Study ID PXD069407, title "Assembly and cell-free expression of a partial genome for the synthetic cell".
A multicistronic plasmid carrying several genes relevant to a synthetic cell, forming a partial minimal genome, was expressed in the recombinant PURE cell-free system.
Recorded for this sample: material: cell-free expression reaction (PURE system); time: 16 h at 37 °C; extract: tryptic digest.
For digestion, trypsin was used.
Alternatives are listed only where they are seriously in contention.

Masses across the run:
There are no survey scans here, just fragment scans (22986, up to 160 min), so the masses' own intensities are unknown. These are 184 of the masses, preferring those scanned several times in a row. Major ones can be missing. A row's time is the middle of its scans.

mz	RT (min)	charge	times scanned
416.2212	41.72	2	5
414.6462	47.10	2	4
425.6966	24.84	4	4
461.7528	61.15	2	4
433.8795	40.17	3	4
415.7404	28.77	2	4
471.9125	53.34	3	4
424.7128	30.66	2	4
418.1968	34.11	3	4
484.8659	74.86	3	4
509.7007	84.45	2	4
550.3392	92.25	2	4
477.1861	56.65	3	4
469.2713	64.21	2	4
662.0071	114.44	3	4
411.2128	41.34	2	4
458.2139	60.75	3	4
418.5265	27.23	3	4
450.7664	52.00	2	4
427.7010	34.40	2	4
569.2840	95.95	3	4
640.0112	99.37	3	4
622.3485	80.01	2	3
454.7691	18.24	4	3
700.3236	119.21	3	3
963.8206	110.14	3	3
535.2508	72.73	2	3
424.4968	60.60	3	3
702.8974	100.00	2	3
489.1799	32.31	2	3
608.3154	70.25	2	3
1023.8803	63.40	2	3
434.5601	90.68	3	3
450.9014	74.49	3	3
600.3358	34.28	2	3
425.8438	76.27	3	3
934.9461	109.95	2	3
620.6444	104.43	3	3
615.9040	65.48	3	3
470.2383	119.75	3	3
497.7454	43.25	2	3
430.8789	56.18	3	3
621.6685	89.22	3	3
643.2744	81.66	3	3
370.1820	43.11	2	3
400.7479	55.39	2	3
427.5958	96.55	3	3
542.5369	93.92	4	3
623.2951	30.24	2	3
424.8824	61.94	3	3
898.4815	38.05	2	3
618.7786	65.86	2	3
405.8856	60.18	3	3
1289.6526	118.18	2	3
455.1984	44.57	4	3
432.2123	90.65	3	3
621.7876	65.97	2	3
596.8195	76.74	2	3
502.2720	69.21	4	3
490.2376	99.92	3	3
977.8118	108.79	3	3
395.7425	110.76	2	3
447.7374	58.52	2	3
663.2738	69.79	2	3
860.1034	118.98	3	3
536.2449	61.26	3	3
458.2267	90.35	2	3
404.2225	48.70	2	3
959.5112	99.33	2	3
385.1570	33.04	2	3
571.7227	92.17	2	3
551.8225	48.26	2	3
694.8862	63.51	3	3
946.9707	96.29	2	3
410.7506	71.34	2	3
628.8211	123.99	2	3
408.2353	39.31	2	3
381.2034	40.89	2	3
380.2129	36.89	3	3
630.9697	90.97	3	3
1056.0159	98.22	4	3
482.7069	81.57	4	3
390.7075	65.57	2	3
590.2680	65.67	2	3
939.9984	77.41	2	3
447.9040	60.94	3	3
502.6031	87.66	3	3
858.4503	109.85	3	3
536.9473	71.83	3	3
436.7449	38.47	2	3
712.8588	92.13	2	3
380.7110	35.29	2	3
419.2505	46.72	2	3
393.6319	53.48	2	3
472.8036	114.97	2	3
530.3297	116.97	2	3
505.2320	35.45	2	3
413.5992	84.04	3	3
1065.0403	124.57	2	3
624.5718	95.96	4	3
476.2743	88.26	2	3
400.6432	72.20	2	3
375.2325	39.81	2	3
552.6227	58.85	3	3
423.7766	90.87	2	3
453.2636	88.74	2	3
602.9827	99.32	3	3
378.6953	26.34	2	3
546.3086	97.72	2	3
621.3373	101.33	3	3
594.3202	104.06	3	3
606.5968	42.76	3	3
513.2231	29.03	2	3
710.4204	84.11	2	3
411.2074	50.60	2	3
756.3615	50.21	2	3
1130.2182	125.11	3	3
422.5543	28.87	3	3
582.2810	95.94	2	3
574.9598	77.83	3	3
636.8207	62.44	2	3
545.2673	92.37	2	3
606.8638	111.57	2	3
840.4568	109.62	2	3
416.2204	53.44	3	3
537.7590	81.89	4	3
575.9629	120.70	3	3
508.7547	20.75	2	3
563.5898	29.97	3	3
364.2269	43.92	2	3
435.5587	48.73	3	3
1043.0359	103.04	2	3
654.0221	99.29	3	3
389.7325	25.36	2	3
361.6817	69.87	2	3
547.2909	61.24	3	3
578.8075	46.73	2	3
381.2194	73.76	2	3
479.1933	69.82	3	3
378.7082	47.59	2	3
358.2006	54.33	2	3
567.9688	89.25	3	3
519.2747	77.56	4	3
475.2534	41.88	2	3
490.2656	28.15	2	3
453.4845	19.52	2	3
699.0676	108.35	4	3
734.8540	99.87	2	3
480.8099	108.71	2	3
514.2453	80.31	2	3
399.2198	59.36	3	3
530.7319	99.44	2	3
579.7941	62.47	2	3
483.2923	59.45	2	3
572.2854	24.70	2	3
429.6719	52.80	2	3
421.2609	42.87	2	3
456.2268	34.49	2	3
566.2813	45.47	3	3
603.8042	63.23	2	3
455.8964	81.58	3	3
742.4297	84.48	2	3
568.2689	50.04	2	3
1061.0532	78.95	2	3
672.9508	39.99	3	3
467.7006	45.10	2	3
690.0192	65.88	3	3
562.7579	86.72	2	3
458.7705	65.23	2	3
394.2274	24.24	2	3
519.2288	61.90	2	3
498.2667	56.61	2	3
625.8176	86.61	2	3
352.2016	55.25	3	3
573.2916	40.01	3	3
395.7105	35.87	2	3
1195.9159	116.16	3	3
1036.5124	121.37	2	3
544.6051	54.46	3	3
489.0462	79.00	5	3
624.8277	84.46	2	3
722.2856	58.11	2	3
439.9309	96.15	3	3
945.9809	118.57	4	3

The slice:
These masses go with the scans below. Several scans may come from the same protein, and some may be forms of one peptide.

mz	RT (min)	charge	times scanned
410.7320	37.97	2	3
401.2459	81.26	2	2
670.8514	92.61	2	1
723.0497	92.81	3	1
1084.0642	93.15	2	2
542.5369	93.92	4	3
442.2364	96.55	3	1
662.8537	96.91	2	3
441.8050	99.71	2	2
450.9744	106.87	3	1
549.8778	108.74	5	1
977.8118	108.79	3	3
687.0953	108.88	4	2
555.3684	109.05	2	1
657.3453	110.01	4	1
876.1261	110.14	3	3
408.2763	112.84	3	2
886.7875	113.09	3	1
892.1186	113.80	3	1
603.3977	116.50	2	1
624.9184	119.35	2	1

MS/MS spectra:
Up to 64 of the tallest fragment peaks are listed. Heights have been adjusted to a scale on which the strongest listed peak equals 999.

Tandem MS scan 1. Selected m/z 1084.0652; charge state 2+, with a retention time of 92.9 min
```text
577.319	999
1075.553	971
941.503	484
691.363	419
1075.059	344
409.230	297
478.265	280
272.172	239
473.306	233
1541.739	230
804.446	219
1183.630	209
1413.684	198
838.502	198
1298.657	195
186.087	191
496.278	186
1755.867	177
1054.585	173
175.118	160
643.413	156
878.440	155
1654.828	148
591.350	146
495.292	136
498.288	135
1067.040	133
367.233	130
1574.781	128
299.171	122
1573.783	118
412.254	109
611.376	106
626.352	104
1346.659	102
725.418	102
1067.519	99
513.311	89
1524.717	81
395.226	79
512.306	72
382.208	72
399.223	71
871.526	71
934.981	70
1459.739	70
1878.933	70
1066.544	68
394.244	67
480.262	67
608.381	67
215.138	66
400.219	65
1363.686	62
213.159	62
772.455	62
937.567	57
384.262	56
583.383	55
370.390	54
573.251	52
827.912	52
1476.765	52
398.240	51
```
Peaks accounted for: 175.118: y1 | 186.087: b2 | 215.138: internal IT | 299.171: b3 | 384.262: a4 | 394.244: b4-H2O | 395.226: b4-NH3 | 412.254: b4 | 480.262: y4 | 495.292: b5-H2O | 496.278: b5-NH3 | 577.319: y5 | 608.381: b6-H2O | 691.363: y6 | 804.446: y7 | 827.912: y14++ | 878.440: y15++ | 934.981: y16++ | 941.503: y8 | 1054.585: y9 | 1075.059: precursor-H2O++ | 1075.553: precursor-NH3++ | 1183.630: y10 | 1298.657: y11 | 1346.659: b12-NH3 | 1363.686: b12 | 1413.684: y12 | 1459.739: b13-NH3 | 1476.765: b13 | 1524.717: y13-NH3 | 1541.739: y13 | 1573.783: b14-NH3 | 1574.781: b14-NH3 isotope | 1654.828: y14 | 1755.867: y15
Assignment: QGLITLQDDELHINPVHS[Dehydrated]R (85%)

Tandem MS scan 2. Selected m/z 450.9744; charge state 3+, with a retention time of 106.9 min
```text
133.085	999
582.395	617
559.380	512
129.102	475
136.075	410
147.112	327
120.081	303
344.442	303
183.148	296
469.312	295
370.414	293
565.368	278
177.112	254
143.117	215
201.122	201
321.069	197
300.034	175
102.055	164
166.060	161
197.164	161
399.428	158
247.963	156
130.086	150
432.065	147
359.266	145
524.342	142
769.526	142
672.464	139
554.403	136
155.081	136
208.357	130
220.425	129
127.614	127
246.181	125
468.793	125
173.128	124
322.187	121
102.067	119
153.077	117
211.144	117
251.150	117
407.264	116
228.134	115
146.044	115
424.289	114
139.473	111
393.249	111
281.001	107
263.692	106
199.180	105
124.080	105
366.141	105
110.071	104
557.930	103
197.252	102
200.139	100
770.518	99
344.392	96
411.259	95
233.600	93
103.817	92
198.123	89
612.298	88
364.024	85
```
Peaks accounted for: 129.102: y1-H2O | 130.086: y1-NH3 | 147.112: y1 | 246.181: y2 | 359.266: y3 | 411.259: internal LPLS | 469.312: b4 | 524.342: internal PLSIL | 554.403: a5 | 559.380: y5 | 565.368: b5-NH3 | 582.395: b5 | 672.464: y6
Assignment: KLLNLPLSILVK (99%)

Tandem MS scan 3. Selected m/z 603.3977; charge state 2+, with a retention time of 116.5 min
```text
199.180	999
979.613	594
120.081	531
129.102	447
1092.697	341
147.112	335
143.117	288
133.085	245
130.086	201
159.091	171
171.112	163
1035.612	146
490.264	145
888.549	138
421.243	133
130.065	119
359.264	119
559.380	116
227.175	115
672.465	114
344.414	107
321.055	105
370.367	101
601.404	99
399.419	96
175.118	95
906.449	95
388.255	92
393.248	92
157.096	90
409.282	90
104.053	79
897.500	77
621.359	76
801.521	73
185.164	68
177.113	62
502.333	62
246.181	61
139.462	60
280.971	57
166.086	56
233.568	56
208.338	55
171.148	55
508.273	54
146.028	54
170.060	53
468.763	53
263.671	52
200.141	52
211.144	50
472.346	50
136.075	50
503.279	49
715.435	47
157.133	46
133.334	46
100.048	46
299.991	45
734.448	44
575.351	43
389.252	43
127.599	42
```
Compared with scan 2, the neutral mass is about 145.12 Da lighter. Shared peaks include scan 2's y1, y2, y3, y5 and y6.
Peaks accounted for: 129.102: y1-H2O | 130.086: y1-NH3 | 147.112: y1 | 199.180: a2 | 227.175: b2 | 246.181: y2 | 359.264: y3 | 421.243: internal LN[Ammonia-loss]LP | 472.346: y4 | 559.380: y5 | 672.465: y6 | 734.448: b7 | 979.613: y9 | 1092.697: y10
Assignment: LLN[Ammonia-loss]LPLSILVK (70%)

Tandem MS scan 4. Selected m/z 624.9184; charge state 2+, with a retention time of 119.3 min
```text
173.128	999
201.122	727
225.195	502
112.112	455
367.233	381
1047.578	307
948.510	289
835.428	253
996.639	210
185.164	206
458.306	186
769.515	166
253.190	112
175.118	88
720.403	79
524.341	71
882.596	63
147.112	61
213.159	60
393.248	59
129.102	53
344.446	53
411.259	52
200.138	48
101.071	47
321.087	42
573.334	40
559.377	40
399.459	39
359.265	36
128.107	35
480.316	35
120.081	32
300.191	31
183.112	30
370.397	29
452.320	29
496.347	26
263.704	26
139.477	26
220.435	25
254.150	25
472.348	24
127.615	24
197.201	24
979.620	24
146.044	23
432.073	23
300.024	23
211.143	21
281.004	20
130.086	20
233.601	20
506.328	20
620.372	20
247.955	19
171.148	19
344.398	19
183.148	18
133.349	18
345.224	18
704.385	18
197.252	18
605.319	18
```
Against scan 2, the neutral mass is about 102.08 Da lighter. Shared peaks include that scan's y1, y3 and y5. Moved by the same mass: that scan's b4 to 367.233 (b3 here), b5 to 480.316 (b4 here).
Peaks accounted for: 112.112: a1 | 129.102: y1-H2O | 130.086: y1-NH3 | 147.112: y1 | 225.195: a2 | 253.190: b2 | 359.265: y3 | 367.233: b3 | 411.259: internal LPLS | 452.320: a4 | 472.348: y4 | 480.316: b4 | 524.341: internal PLSIL | 559.377: y5 | 769.515: y7 | 882.596: y8 | 979.620: y9-NH3 | 996.639: y9
Assignment: [Delta:H(2)C(2)]-LLNLPLSILVK (90%)

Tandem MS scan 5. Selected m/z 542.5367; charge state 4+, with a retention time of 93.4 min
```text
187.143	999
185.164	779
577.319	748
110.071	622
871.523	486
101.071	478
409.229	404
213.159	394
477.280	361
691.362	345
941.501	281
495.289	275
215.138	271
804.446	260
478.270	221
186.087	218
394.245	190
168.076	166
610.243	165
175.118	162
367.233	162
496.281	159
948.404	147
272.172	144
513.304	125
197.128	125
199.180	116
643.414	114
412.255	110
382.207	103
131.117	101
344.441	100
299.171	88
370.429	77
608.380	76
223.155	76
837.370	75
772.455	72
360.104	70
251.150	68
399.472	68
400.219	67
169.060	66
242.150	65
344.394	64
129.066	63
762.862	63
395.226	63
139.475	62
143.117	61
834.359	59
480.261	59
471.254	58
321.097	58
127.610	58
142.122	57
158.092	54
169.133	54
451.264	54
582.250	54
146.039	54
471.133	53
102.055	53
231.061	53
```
Same neutral mass as scan 1, at another charge. Recurring here: that scan's b2, b3, b4, y1, y5, y6, y7 and y8.
Peaks accounted for: 101.071: a1 | 102.055: E immonium | 110.071: H immonium | 158.092: a2 | 168.076: b2-H2O | 169.060: b2-NH3 | 169.133: internal PV-CO | 175.118: y1 | 186.087: b2 | 187.143: internal IT-CO | 197.128: internal PV | 215.138: internal IT | 223.155: internal LH-CO | 231.061: internal DD | 242.150: internal LQ | 251.150: internal LH | 299.171: b3 | 360.104: internal DDE | 394.245: b4-H2O | 395.226: b4-NH3 | 412.255: b4 | 471.254: y8++ | 495.289: b5-H2O | 496.281: b5-NH3 | 513.304: b5 | 577.319: y5 | 608.380: b6-H2O | 691.362: y6 | 762.862: y13-NH3++ | 804.446: y7 | 941.501: y8
Assignment: QGLITLQDDELHINPVHS[Dehydrated]R (85%)

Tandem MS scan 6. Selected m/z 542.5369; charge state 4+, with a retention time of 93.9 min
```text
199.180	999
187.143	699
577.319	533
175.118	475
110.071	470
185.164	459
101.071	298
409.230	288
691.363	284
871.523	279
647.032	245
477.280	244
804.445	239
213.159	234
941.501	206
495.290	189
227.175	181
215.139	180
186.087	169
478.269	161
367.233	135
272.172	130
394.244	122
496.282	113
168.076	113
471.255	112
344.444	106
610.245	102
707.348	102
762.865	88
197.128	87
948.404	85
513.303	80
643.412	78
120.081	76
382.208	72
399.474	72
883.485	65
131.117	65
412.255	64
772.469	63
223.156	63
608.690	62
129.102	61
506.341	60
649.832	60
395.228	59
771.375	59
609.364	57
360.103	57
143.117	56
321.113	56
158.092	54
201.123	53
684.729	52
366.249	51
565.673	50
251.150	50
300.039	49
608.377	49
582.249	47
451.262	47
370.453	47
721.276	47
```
Same precursor as scan 5. Shared peaks include scan 5's b4, b5, y1, y5, y6, y7, y8 and y8++.
Peaks accounted for: 101.071: a1 | 110.071: H immonium | 158.092: a2 | 168.076: b2-H2O | 175.118: y1 | 186.087: b2 | 360.103: internal DDE | 394.244: b4-H2O | 395.228: b4-NH3 | 412.255: b4 | 471.255: y8++ | 495.290: b5-H2O | 513.303: b5 | 577.319: y5 | 608.377: b6-H2O | 609.364: b6-NH3 | 649.832: y11++ | 691.363: y6 | 707.348: y12++ | 762.865: y13-NH3++ | 771.375: y13++ | 804.445: y7 | 941.501: y8
Assignment: QGLITLQDDELHINPVHS[Dehydrated]R (85%)

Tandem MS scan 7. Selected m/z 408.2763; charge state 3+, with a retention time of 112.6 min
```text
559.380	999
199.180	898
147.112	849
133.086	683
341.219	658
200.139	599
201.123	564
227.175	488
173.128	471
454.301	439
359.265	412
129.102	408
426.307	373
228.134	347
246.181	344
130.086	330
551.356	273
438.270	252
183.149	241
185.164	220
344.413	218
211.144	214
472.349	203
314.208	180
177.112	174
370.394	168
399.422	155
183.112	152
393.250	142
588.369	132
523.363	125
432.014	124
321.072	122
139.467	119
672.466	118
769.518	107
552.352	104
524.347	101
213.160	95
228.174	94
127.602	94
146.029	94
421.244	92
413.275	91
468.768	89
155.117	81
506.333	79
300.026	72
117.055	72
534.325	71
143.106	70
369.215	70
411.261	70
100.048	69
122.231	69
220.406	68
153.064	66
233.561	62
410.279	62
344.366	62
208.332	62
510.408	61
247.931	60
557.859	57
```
Relative to scan 4, the neutral mass is about 26.02 Da lighter. Shared peaks include scan 4's y1, y3, y4, y5 and y7. Shifted by that mass: scan 4's b2 to 227.175, b3 to 341.219, b4 to 454.301.
Peaks accounted for: 129.102: y1-H2O | 130.086: y1-NH3 | 147.112: y1 | 173.128: internal LS-CO | 183.112: internal LS-H2O | 183.149: internal LP-CO | 185.164: internal LV-CO | 199.180: a2 | 200.139: internal LN-CO | 201.123: internal LS | 211.144: internal LP | 213.160: internal LV | 227.175: b2 | 228.134: internal LN | 246.181: y2 | 314.208: internal LSI | 341.219: b3 | 359.265: y3 | 411.261: internal LPLS | 413.275: internal SILV | 426.307: a4 | 438.270: internal LNLP | 454.301: b4 | 472.349: y4 | 523.363: a5 | 524.347: internal PLSIL | 534.325: b5-NH3 | 551.356: b5 | 559.380: y5 | 672.466: y6 | 769.518: y7
Assignment: LLNLPLSILVK (99%)

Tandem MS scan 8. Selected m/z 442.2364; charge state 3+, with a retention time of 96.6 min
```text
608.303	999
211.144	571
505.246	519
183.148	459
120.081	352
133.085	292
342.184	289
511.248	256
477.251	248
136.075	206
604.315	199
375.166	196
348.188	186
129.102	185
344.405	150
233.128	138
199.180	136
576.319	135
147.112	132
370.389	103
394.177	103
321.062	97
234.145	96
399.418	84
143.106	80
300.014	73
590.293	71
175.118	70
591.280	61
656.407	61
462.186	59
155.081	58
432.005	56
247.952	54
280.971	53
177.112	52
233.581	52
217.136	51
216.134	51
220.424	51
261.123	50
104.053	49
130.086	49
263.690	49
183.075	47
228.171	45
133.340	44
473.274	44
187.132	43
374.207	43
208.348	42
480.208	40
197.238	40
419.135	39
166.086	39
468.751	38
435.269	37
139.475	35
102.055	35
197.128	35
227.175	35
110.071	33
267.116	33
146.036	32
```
Peaks accounted for: 104.053: M immonium | 129.102: y1-H2O | 130.086: y1-NH3 | 136.075: Y immonium | 147.112: y1 | 166.086: y3-NH3++ | 183.148: a2 | 211.144: b2 | 216.134: y2-H2O | 233.128: internal PY-CO | 234.145: y2 | 261.123: internal PY | 342.184: b3 | 348.188: y3 | 374.207: internal LPY | 375.166: internal PYN | 394.177: internal MYV | 473.274: internal YVLP | 477.251: a4 | 505.246: b4 | 511.248: y4 | 576.319: a5 | 590.293: y5-H2O | 591.280: y5-NH3 | 604.315: b5 | 608.303: y5
Assignment: PIMYVLPYNSK (99%)

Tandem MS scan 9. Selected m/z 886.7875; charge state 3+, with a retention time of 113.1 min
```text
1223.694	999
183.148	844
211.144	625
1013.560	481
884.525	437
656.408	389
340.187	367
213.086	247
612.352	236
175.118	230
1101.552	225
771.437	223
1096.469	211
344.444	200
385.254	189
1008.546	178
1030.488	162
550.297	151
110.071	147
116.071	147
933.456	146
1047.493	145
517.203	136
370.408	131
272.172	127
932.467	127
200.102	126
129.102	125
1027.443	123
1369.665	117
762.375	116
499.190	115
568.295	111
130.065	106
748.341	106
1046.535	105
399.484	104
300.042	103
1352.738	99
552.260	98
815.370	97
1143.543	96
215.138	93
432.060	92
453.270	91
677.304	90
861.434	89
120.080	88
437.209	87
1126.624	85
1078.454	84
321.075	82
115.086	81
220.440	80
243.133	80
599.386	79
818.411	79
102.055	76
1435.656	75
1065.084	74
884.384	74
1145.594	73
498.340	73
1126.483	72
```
Peaks accounted for: 102.055: E immonium | 110.071: H immonium | 175.118: y1 | 183.148: internal LP-CO | 200.102: b2 | 211.144: internal LP | 213.086: internal PD | 215.138: internal TL | 243.133: internal LE | 272.172: y2 | 340.187: internal PLE | 385.254: y3 | 453.270: internal LEPL | 498.340: y4 | 568.295: internal PLEID | 599.386: y5 | 612.352: y11++ | 656.408: y6 | 771.437: y7 | 884.384: b8 | 884.525: y8 | 1013.560: y9 | 1030.488: b19++ | 1078.454: b10-H2O | 1096.469: b10 | 1223.694: y11 | 1352.738: y12 | 1435.656: b13
Assignment: AQC[Dioxidation]LAHDLPDPLEPLEIDGTLLPR (80%)

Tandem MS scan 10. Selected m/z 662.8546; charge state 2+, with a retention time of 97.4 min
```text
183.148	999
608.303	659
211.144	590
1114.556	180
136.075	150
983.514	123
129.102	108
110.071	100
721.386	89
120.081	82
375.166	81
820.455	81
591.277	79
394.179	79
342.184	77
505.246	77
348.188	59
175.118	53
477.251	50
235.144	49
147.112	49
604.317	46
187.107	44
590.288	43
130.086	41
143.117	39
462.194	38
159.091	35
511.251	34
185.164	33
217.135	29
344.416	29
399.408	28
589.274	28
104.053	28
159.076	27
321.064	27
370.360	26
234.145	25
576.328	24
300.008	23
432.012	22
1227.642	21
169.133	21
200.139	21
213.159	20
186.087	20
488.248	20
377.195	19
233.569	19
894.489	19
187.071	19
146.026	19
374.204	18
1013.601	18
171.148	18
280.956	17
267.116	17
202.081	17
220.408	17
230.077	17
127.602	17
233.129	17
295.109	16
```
The same neutral mass as scan 8, in a different charge state. The peaks in common include scan 8's b3, b4, b5, y1, y2, y3, y4 and y5.
Peaks accounted for: 104.053: M immonium | 129.102: y1-H2O | 130.086: y1-NH3 | 136.075: Y immonium | 147.112: y1 | 183.148: a2 | 185.164: internal VL-CO | 202.081: internal NS | 211.144: b2 | 213.159: internal VL | 234.145: y2 | 267.116: internal MY-CO | 295.109: internal MY | 342.184: b3 | 348.188: y3 | 374.204: internal LPY | 375.166: internal PYN | 394.179: internal MYV | 462.194: internal PYNS | 477.251: a4 | 488.248: internal LPYN | 505.246: b4 | 511.251: y4 | 590.288: y5-H2O | 591.277: y5-NH3 | 604.317: b5 | 608.303: y5 | 721.386: y6 | 820.455: y7 | 983.514: y8 | 1114.556: y9 | 1227.642: y10
Assignment: PIMYVLPYNSK (99%)

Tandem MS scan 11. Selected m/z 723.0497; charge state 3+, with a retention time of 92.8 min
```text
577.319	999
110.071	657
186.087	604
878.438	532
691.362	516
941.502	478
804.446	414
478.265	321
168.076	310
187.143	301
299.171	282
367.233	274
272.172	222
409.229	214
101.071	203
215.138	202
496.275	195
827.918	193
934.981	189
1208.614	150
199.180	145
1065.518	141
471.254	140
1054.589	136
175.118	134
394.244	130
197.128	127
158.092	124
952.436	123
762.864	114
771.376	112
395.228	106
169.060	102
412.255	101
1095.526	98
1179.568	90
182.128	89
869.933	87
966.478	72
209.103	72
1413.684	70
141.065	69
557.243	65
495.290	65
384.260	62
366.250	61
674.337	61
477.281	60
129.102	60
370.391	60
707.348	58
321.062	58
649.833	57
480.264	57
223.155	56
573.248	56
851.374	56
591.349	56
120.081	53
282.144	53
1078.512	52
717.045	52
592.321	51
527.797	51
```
The same neutral mass as scan 6, at another charge. Shared peaks include scan 6's y5, y6, y7, y8, y8++, y11++, y12++ and y13++.
Peaks accounted for: 101.071: a1 | 110.071: H immonium | 158.092: a2 | 168.076: b2-H2O | 169.060: b2-NH3 | 175.118: y1 | 186.087: b2 | 187.143: internal IT-CO | 197.128: internal PV | 215.138: internal IT | 282.144: b3-NH3 | 299.171: b3 | 384.260: a4 | 394.244: b4-H2O | 395.228: b4-NH3 | 412.255: b4 | 471.254: y8++ | 480.264: y4 | 495.290: b5-H2O | 496.275: b5-NH3 | 527.797: y9++ | 577.319: y5 | 592.321: y10++ | 649.833: y11++ | 674.337: y6-NH3 | 691.362: y6 | 707.348: y12++ | 717.045: precursor-H2O+++ | 762.864: y13-NH3++ | 771.376: y13++ | 804.446: y7 | 827.918: y14++ | 869.933: y15-NH3++ | 878.438: y15++ | 934.981: y16++ | 941.502: y8 | 966.478: b9-H2O | 1054.589: y9 | 1095.526: b10-H2O | 1208.614: b11-H2O | 1413.684: y12
Assignment: QGLITLQDDELHINPVHS[Dehydrated]R (85%)

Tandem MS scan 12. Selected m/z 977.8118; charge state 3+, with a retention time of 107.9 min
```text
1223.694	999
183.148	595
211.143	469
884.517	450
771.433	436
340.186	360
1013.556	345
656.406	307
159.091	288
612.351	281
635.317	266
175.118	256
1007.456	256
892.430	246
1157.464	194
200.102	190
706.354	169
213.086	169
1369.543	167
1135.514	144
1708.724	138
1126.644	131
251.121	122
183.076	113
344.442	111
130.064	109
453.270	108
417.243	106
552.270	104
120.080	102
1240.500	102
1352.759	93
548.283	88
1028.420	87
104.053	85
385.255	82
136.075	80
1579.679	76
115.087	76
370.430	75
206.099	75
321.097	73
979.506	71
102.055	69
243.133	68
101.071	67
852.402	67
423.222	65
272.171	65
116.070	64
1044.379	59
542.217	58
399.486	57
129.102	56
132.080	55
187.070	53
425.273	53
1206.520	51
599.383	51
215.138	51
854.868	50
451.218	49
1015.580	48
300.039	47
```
Peaks accounted for: 101.071: Q immonium | 102.055: E immonium | 175.118: y1 | 183.076: b2-NH3 | 183.148: internal LP-CO | 200.102: b2 | 211.143: internal LP | 213.086: internal PD | 215.138: internal TL | 243.133: internal LE | 272.171: y2 | 340.186: internal PLE | 385.255: y3 | 423.222: internal LPDP | 425.273: internal TLLP | 453.270: internal LEPL | 599.383: y5 | 612.351: y11++ | 656.406: y6 | 771.433: y7 | 854.868: b13++ | 884.517: y8 | 1013.556: y9 | 1044.379: b7 | 1126.644: y10 | 1157.464: b8 | 1223.694: y11 | 1369.543: b10 | 1579.679: b12 | 1708.724: b13
Assignment: AQC[Glutathione]LAHDLPDPLEPLEIDGTLLPR (80%)

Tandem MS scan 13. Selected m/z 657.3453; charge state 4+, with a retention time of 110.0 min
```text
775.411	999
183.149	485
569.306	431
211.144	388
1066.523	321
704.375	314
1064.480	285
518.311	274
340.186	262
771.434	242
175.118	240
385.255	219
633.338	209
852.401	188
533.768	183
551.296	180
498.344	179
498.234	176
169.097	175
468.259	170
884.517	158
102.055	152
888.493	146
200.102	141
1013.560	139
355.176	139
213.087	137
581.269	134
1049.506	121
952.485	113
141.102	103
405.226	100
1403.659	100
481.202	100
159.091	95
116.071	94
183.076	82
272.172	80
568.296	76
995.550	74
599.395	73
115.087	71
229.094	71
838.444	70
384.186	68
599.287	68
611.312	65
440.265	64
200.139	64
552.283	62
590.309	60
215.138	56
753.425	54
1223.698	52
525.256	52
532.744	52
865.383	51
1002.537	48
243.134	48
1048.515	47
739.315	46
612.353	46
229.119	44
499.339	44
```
Peaks accounted for: 102.055: E immonium | 175.118: y1 | 183.076: b2-NH3 | 200.102: b2 | 272.172: y2 | 340.186: internal PLE | 385.255: y3 | 498.344: y4 | 532.744: b10++ | 568.296: internal PLEID | 581.269: b11++ | 612.353: y11++ | 739.315: b7 | 753.425: y7-H2O | 771.434: y7 | 775.411: y21+++ | 852.401: b8 | 884.517: y8 | 995.550: y9-H2O | 1013.560: y9 | 1064.480: b10 | 1223.698: y11 | 1403.659: b13
Assignment: AQCLAHDLPDPLEPLEIDGTLLPR (99%)

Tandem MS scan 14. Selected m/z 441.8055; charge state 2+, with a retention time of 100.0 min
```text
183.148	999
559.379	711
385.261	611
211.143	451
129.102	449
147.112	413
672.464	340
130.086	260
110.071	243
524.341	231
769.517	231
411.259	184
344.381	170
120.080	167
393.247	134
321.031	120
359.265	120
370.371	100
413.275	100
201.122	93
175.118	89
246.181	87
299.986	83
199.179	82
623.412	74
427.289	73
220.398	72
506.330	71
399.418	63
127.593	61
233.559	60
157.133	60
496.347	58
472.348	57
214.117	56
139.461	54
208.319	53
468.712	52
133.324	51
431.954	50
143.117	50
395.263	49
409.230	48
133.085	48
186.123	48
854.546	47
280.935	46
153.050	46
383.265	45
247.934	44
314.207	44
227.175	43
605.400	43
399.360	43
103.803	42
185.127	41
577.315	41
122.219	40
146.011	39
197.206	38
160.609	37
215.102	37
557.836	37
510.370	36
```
Relative to scan 7, this peptide measures about 340.21 Da lighter. Shared peaks include scan 7's y1, y2, y3, y4, y5, y6 and y7. Shifted by that mass: that scan's b5 to 211.143 (b2 here).
Peaks accounted for: 129.102: y1-H2O | 130.086: y1-NH3 | 147.112: y1 | 183.148: a2 | 199.179: internal IL-CO | 201.122: internal LS | 211.143: b2 | 227.175: internal IL | 246.181: y2 | 314.207: internal LSI | 359.265: y3 | 383.265: a4 | 385.261: y7++ | 393.247: b4-H2O | 411.259: b4 | 413.275: internal SILV | 427.289: internal LSIL | 472.348: y4 | 496.347: a5 | 506.330: b5-H2O | 524.341: b5 | 559.379: y5 | 623.412: internal PLSILV | 672.464: y6 | 769.517: y7
Assignment: LPLSILVK (99%)

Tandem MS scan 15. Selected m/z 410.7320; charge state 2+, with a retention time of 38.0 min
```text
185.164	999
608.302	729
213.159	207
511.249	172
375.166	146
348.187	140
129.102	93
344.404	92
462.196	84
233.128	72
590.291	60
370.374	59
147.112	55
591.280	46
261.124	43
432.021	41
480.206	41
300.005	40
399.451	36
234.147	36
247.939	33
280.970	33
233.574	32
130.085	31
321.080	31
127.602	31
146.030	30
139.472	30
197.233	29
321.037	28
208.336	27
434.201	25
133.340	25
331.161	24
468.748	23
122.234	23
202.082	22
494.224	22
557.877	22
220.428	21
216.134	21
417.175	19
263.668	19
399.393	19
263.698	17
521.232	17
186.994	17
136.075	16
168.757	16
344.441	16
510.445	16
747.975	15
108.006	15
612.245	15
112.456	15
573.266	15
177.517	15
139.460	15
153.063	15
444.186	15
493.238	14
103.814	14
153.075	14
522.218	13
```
Relative to scan 8, this peptide measures about 504.24 Da lighter. Shared peaks include that scan's y1, y2, y3, y4 and y5.
Peaks accounted for: 129.102: y1-H2O | 130.085: y1-NH3 | 136.075: Y immonium | 147.112: y1 | 185.164: a2 | 202.082: internal NS | 213.159: b2 | 216.134: y2-H2O | 233.128: internal PY-CO | 234.147: y2 | 261.124: internal PY | 331.161: y3-NH3 | 348.187: y3 | 375.166: internal PYN | 462.196: internal PYNS | 493.238: y4-H2O | 494.224: y4-NH3 | 511.249: y4 | 590.291: y5-H2O | 591.280: y5-NH3 | 608.302: y5
Assignment: VLPYNSK (99%)

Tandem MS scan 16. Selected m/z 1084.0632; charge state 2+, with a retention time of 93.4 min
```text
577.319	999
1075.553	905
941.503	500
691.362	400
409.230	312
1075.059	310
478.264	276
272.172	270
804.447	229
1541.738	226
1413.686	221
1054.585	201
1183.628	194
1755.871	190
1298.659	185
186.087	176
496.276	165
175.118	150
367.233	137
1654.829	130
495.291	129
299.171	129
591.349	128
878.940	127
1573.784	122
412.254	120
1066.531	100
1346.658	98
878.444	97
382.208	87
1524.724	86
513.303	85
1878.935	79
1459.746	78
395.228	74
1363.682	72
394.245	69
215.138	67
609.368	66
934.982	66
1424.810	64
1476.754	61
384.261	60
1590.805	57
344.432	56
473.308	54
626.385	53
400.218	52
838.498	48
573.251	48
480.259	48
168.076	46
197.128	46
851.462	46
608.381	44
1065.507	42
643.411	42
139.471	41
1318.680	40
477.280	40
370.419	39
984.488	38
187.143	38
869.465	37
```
Same precursor as scan 1. Shared peaks include scan 1's y10, y11, y12, y13, y14, y15, y15++ and y16++.
Peaks accounted for: 168.076: b2-H2O | 175.118: y1 | 186.087: b2 | 187.143: internal IT-CO | 197.128: internal PV | 215.138: internal IT | 299.171: b3 | 384.261: a4 | 394.245: b4-H2O | 395.228: b4-NH3 | 412.254: b4 | 495.291: b5-H2O | 496.276: b5-NH3 | 513.303: b5 | 577.319: y5 | 608.381: b6-H2O | 626.385: b6 | 691.362: y6 | 804.447: y7 | 851.462: b8-H2O | 869.465: b8 | 878.444: y15++ | 878.940: y15++ isotope | 934.982: y16++ | 941.503: y8 | 984.488: b9 | 1054.585: y9 | 1075.059: precursor-H2O++ | 1075.553: precursor-NH3++ | 1183.628: y10 | 1298.659: y11 | 1346.658: b12-NH3 | 1363.682: b12 | 1413.686: y12 | 1459.746: b13-NH3 | 1476.754: b13 | 1524.724: y13-NH3 | 1541.738: y13 | 1573.784: b14-NH3 | 1590.805: b14 | 1654.829: y14 | 1755.871: y15
Assignment: QGLITLQDDELHINPVHS[Dehydrated]R (85%)

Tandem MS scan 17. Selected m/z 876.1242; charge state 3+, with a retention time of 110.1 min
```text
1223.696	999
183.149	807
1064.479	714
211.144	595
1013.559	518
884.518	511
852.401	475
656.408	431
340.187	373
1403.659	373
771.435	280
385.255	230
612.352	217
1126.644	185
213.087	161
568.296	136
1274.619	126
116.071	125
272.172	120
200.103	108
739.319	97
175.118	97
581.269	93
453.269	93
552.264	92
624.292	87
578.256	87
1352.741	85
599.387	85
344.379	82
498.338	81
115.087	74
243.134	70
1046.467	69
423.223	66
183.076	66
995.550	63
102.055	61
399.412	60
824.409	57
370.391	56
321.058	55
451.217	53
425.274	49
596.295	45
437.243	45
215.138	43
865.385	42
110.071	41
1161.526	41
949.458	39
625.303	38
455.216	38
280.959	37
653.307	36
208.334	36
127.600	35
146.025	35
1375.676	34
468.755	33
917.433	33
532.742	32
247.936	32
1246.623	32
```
Same neutral mass as scan 13, in a different charge state and at about the same time. Shared peaks include scan 13's y2, y3, y4, y7, y8, y9, y11 and y11++.
Peaks accounted for: 102.055: E immonium | 110.071: H immonium | 175.118: y1 | 183.076: b2-NH3 | 183.149: internal LP-CO | 200.103: b2 | 211.144: internal LP | 213.087: internal PD | 215.138: internal TL | 243.134: internal LE | 272.172: y2 | 340.187: internal PLE | 385.255: y3 | 423.223: internal LPDP | 425.274: internal TLLP | 453.269: internal LEPL | 455.216: internal DPLE | 498.338: y4 | 532.742: b10++ | 552.264: internal PDPLE | 568.296: internal PLEID | 581.269: b11++ | 596.295: a6 | 599.387: y5 | 612.352: y11++ | 624.292: b6 | 656.408: y6 | 739.319: b7 | 771.435: y7 | 824.409: a8 | 852.401: b8 | 884.518: y8 | 949.458: b9 | 995.550: y9-H2O | 1013.559: y9 | 1046.467: b10-H2O | 1064.479: b10 | 1126.644: y10 | 1161.526: b11 | 1223.696: y11 | 1246.623: a12 | 1274.619: b12 | 1352.741: y12 | 1403.659: b13
Assignment: AQCLAHDLPDPLEPLEIDGTLLPR (99%)

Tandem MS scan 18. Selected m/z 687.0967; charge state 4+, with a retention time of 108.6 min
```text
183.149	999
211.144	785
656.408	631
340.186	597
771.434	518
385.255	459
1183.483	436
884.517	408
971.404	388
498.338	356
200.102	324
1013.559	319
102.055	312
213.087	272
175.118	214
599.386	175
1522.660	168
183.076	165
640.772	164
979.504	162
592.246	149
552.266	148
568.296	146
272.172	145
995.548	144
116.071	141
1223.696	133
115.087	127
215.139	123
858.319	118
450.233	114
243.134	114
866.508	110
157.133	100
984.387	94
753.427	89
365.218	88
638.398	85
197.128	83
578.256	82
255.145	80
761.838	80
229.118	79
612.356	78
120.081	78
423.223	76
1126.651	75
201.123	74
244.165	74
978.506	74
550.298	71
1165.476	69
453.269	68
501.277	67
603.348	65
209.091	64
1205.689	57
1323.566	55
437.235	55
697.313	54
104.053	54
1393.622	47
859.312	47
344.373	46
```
Relative to scan 13, this peptide measures about 119.01 Da heavier. Shared peaks include that scan's y2, y3, y4, y7, y8, y9, y11 and y11++. Shifted by that mass, divided by the ion's charge: scan 13's b7 to 858.319, b8 to 971.404, b10 to 1183.483, b10++ to 592.246, b11++ to 640.772.
Peaks accounted for: 102.055: E immonium | 175.118: y1 | 183.076: b2-NH3 | 183.149: internal LP-CO | 197.128: internal TL-H2O | 200.102: b2 | 201.123: internal DL-CO | 211.144: internal LP | 213.087: internal PD | 215.139: internal TL | 229.118: internal DL | 243.134: internal LE | 255.145: y2-NH3 | 272.172: y2 | 340.186: internal PLE | 385.255: y3 | 423.223: internal LPDP | 437.235: internal PLEP | 453.269: internal LEPL | 498.338: y4 | 552.266: internal PDPLE | 568.296: internal PLEID | 592.246: b10++ | 599.386: y5 | 603.348: y11-H2O++ | 612.356: y11++ | 638.398: y6-H2O | 640.772: b11++ | 656.408: y6 | 697.313: b12++ | 753.427: y7-H2O | 761.838: b13++ | 771.434: y7 | 858.319: b7 | 866.508: y8-H2O | 884.517: y8 | 971.404: b8 | 995.548: y9-H2O | 1013.559: y9 | 1126.651: y10 | 1165.476: b10-H2O | 1183.483: b10 | 1205.689: y11-H2O | 1223.696: y11 | 1393.622: b12 | 1522.660: b13
Assignment: AQC[Cysteinyl]LAHDLPDPLEPLEIDGTLLPR (85%)

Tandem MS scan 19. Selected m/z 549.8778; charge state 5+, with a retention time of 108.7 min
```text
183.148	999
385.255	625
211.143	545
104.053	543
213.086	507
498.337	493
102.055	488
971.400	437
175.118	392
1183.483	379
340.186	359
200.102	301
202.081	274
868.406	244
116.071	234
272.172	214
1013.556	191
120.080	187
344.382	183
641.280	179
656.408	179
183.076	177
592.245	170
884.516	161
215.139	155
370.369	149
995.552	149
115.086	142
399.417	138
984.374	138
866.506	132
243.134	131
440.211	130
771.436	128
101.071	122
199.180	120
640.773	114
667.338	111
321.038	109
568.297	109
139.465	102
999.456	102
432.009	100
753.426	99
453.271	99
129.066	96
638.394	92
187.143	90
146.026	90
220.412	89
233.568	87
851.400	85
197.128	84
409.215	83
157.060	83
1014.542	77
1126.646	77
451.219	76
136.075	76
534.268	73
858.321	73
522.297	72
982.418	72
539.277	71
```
The same neutral mass as scan 18, in a different charge state and at about the same time. The peaks in common include scan 18's y2, y3, y4, y6, y7, y8, y9 and y10.
Peaks accounted for: 101.071: Q immonium | 102.055: E immonium | 175.118: y1 | 183.076: b2-NH3 | 200.102: b2 | 272.172: y2 | 340.186: internal PLE | 385.255: y3 | 453.271: internal LEPL | 498.337: y4 | 568.297: internal PLEID | 592.245: b10++ | 638.394: y6-H2O | 640.773: b11++ | 656.408: y6 | 753.426: y7-H2O | 771.436: y7 | 858.321: b7 | 866.506: y8-H2O | 884.516: y8 | 971.400: b8 | 995.552: y9-H2O | 1013.556: y9 | 1126.646: y10 | 1183.483: b10
Assignment: AQC[Cysteinyl]LAHDLPDPLEPLEIDGTLLPR (85%)

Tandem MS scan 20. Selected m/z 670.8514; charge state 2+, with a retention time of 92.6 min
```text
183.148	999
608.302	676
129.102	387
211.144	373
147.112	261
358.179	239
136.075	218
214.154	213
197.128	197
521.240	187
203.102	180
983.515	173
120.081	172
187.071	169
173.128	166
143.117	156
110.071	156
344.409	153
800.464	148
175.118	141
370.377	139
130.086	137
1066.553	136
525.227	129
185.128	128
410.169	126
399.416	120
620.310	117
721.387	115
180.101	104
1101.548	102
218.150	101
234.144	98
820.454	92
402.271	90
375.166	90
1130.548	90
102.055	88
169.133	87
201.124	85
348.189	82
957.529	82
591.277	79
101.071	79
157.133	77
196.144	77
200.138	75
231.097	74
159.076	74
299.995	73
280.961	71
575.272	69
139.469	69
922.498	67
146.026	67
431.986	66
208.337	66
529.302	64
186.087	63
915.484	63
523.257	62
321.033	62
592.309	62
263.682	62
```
Compared with scan 10, the neutral mass is about 15.99 Da heavier. Recurring here: scan 10's b2, y1, y2, y3, y5, y6, y7 and y8. Shifted by that mass: that scan's b3 to 358.179, b4 to 521.240, b5 to 620.310, y9 to 1130.548.
Peaks accounted for: 129.102: y1-H2O | 130.086: y1-NH3 | 136.075: Y immonium | 147.112: y1 | 183.148: a2 | 211.144: b2 | 234.144: y2 | 348.189: y3 | 358.179: b3 | 375.166: internal PYN | 521.240: b4 | 523.257: internal IM[Oxidation]YV | 591.277: y5-NH3 | 608.302: y5 | 620.310: b5 | 721.387: y6 | 820.454: y7 | 983.515: y8 | 1066.553: y9-CH4SO | 1130.548: y9
Assignment: PIM[Oxidation]YVLPYNSK (99%)

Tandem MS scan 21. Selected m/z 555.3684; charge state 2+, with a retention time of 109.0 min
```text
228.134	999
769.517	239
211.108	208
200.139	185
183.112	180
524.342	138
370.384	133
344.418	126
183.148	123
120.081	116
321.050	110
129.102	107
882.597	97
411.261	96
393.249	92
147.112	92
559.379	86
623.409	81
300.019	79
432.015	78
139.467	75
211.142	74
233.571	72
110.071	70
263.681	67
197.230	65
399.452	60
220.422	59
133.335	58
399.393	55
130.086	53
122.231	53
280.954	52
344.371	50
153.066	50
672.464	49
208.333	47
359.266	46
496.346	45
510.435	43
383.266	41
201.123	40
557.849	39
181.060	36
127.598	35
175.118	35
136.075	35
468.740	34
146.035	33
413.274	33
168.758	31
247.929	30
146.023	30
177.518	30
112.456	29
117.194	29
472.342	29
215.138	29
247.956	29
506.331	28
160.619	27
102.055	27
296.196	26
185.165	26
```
Relative to scan 7, this peptide measures about 113.08 Da lighter. Recurring here: that scan's y1, y3, y4, y5, y6 and y7. Shifted by that mass: that scan's b3 to 228.134 (b2 here).
Peaks accounted for: 129.102: y1-H2O | 130.086: y1-NH3 | 147.112: y1 | 200.139: a2 | 211.108: b2-NH3 | 228.134: b2 | 359.266: y3 | 411.261: internal LPLS | 413.274: internal SILV | 472.342: y4 | 524.342: internal PLSIL | 559.379: y5 | 623.409: internal PLSILV | 672.464: y6 | 769.517: y7 | 882.597: y8
Assignment: LNLPLSILVK (99%)

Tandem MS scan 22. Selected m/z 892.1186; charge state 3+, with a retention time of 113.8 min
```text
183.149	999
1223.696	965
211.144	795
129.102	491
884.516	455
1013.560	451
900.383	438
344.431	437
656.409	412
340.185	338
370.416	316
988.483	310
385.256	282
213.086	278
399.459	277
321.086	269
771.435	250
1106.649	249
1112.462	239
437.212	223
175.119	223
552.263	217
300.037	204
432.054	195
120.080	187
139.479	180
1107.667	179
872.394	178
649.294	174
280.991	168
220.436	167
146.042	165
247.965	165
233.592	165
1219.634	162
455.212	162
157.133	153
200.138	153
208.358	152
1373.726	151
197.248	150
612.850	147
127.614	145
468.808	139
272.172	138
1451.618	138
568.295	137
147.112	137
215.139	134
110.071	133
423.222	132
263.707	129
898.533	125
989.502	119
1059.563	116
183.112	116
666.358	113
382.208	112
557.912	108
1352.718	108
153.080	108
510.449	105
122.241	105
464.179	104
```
Relative to scan 13, this peptide measures about 47.98 Da heavier. Shared peaks include that scan's y1, y2, y3, y7, y8, y9 and y11. Moved by the same mass: scan 13's b8 to 900.383, b10 to 1112.462.
Peaks accounted for: 110.071: H immonium | 175.119: y1 | 272.172: y2 | 340.185: internal PLE | 385.256: y3 | 423.222: internal LPDP | 437.212: internal LAHD | 455.212: internal DPLE | 464.179: b4 | 552.263: internal PDPLE | 568.295: internal PLEID | 656.409: y6 | 771.435: y7 | 872.394: a8 | 884.516: y8 | 900.383: b8 | 1013.560: y9 | 1112.462: b10 | 1223.696: y11 | 1352.718: y12
Assignment: AQC[Trioxidation]LAHDLPDPLEPLEIDGTLLPR (85%)

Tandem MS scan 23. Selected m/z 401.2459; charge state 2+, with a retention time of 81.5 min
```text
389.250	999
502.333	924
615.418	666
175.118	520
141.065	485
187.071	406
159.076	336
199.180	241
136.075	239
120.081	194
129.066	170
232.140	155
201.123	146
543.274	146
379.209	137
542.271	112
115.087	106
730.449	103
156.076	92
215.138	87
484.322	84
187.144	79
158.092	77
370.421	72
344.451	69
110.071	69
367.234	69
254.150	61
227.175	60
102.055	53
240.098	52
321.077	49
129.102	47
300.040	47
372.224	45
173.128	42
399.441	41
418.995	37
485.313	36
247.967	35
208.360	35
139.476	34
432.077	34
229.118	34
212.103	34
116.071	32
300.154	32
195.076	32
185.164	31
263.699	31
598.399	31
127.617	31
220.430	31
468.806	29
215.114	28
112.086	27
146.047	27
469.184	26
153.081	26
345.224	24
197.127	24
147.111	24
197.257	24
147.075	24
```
Peaks accounted for: 112.086: R-NH3 immonium | 158.092: y1-NH3 | 159.076: a2 | 175.118: y1 | 187.071: b2 | 187.144: internal LT-CO | 197.127: internal LT-H2O | 199.180: internal LL-CO | 201.123: internal DL-CO | 215.138: internal LT | 227.175: internal LL | 229.118: internal DL | 300.154: b3 | 372.224: y3-NH3 | 389.250: y3 | 484.322: y4-H2O | 485.313: y4-NH3 | 502.333: y4 | 615.418: y5 | 730.449: y6
Assignment: ADLLTLR (99%)

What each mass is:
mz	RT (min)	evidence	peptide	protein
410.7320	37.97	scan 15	VLPYNSK	plsB
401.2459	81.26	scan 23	ADLLTLR	plsB
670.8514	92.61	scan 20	PIM[Oxidation]YVLPYNSK	plsB
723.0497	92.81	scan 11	QGLITLQDDELHINPVHS[Dehydrated]R	a variant or close relative of plsB
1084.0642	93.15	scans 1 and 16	QGLITLQDDELHINPVHS[Dehydrated]R	a variant or close relative of plsB
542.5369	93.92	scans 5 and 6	QGLITLQDDELHINPVHS[Dehydrated]R	a variant or close relative of plsB
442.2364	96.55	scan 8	PIMYVLPYNSK	plsB
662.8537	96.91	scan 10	PIMYVLPYNSK	plsB
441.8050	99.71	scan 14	LPLSILVK	plsB
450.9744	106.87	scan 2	KLLNLPLSILVK	plsB
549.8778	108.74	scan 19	AQC[Cysteinyl]LAHDLPDPLEPLEIDGTLLPR	plsB
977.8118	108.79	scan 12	AQC[Glutathione]LAHDLPDPLEPLEIDGTLLPR (uncertain)	plsB, if the peptide is right
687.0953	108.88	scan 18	AQC[Cysteinyl]LAHDLPDPLEPLEIDGTLLPR	plsB
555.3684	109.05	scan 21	LNLPLSILVK	plsB
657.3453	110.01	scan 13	AQCLAHDLPDPLEPLEIDGTLLPR	plsB
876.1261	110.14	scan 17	AQCLAHDLPDPLEPLEIDGTLLPR	plsB
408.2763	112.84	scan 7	LLNLPLSILVK	plsB
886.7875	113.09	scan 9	AQC[Dioxidation]LAHDLPDPLEPLEIDGTLLPR (uncertain)	plsB, if the peptide is right
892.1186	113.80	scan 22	AQC[Trioxidation]LAHDLPDPLEPLEIDGTLLPR	plsB
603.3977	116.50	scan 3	LLN[Ammonia-loss]LPLSILVK (uncertain)	plsB, if the peptide is right
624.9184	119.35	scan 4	[Delta:H(2)C(2)]-LLNLPLSILVK	plsB

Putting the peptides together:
- Scans 1, 2, 4, 5, 6, 7, 8, 10, 11, 13, 14, 15, 16, 17, 18, 19, 20, 21, 22 and 23: 9 peptides of Glycerol-3-phosphate acyltransferase (plsB, P0A7A7, Escherichia coli) or of its close relatives. Scans 3, 9 and 12 may belong here too.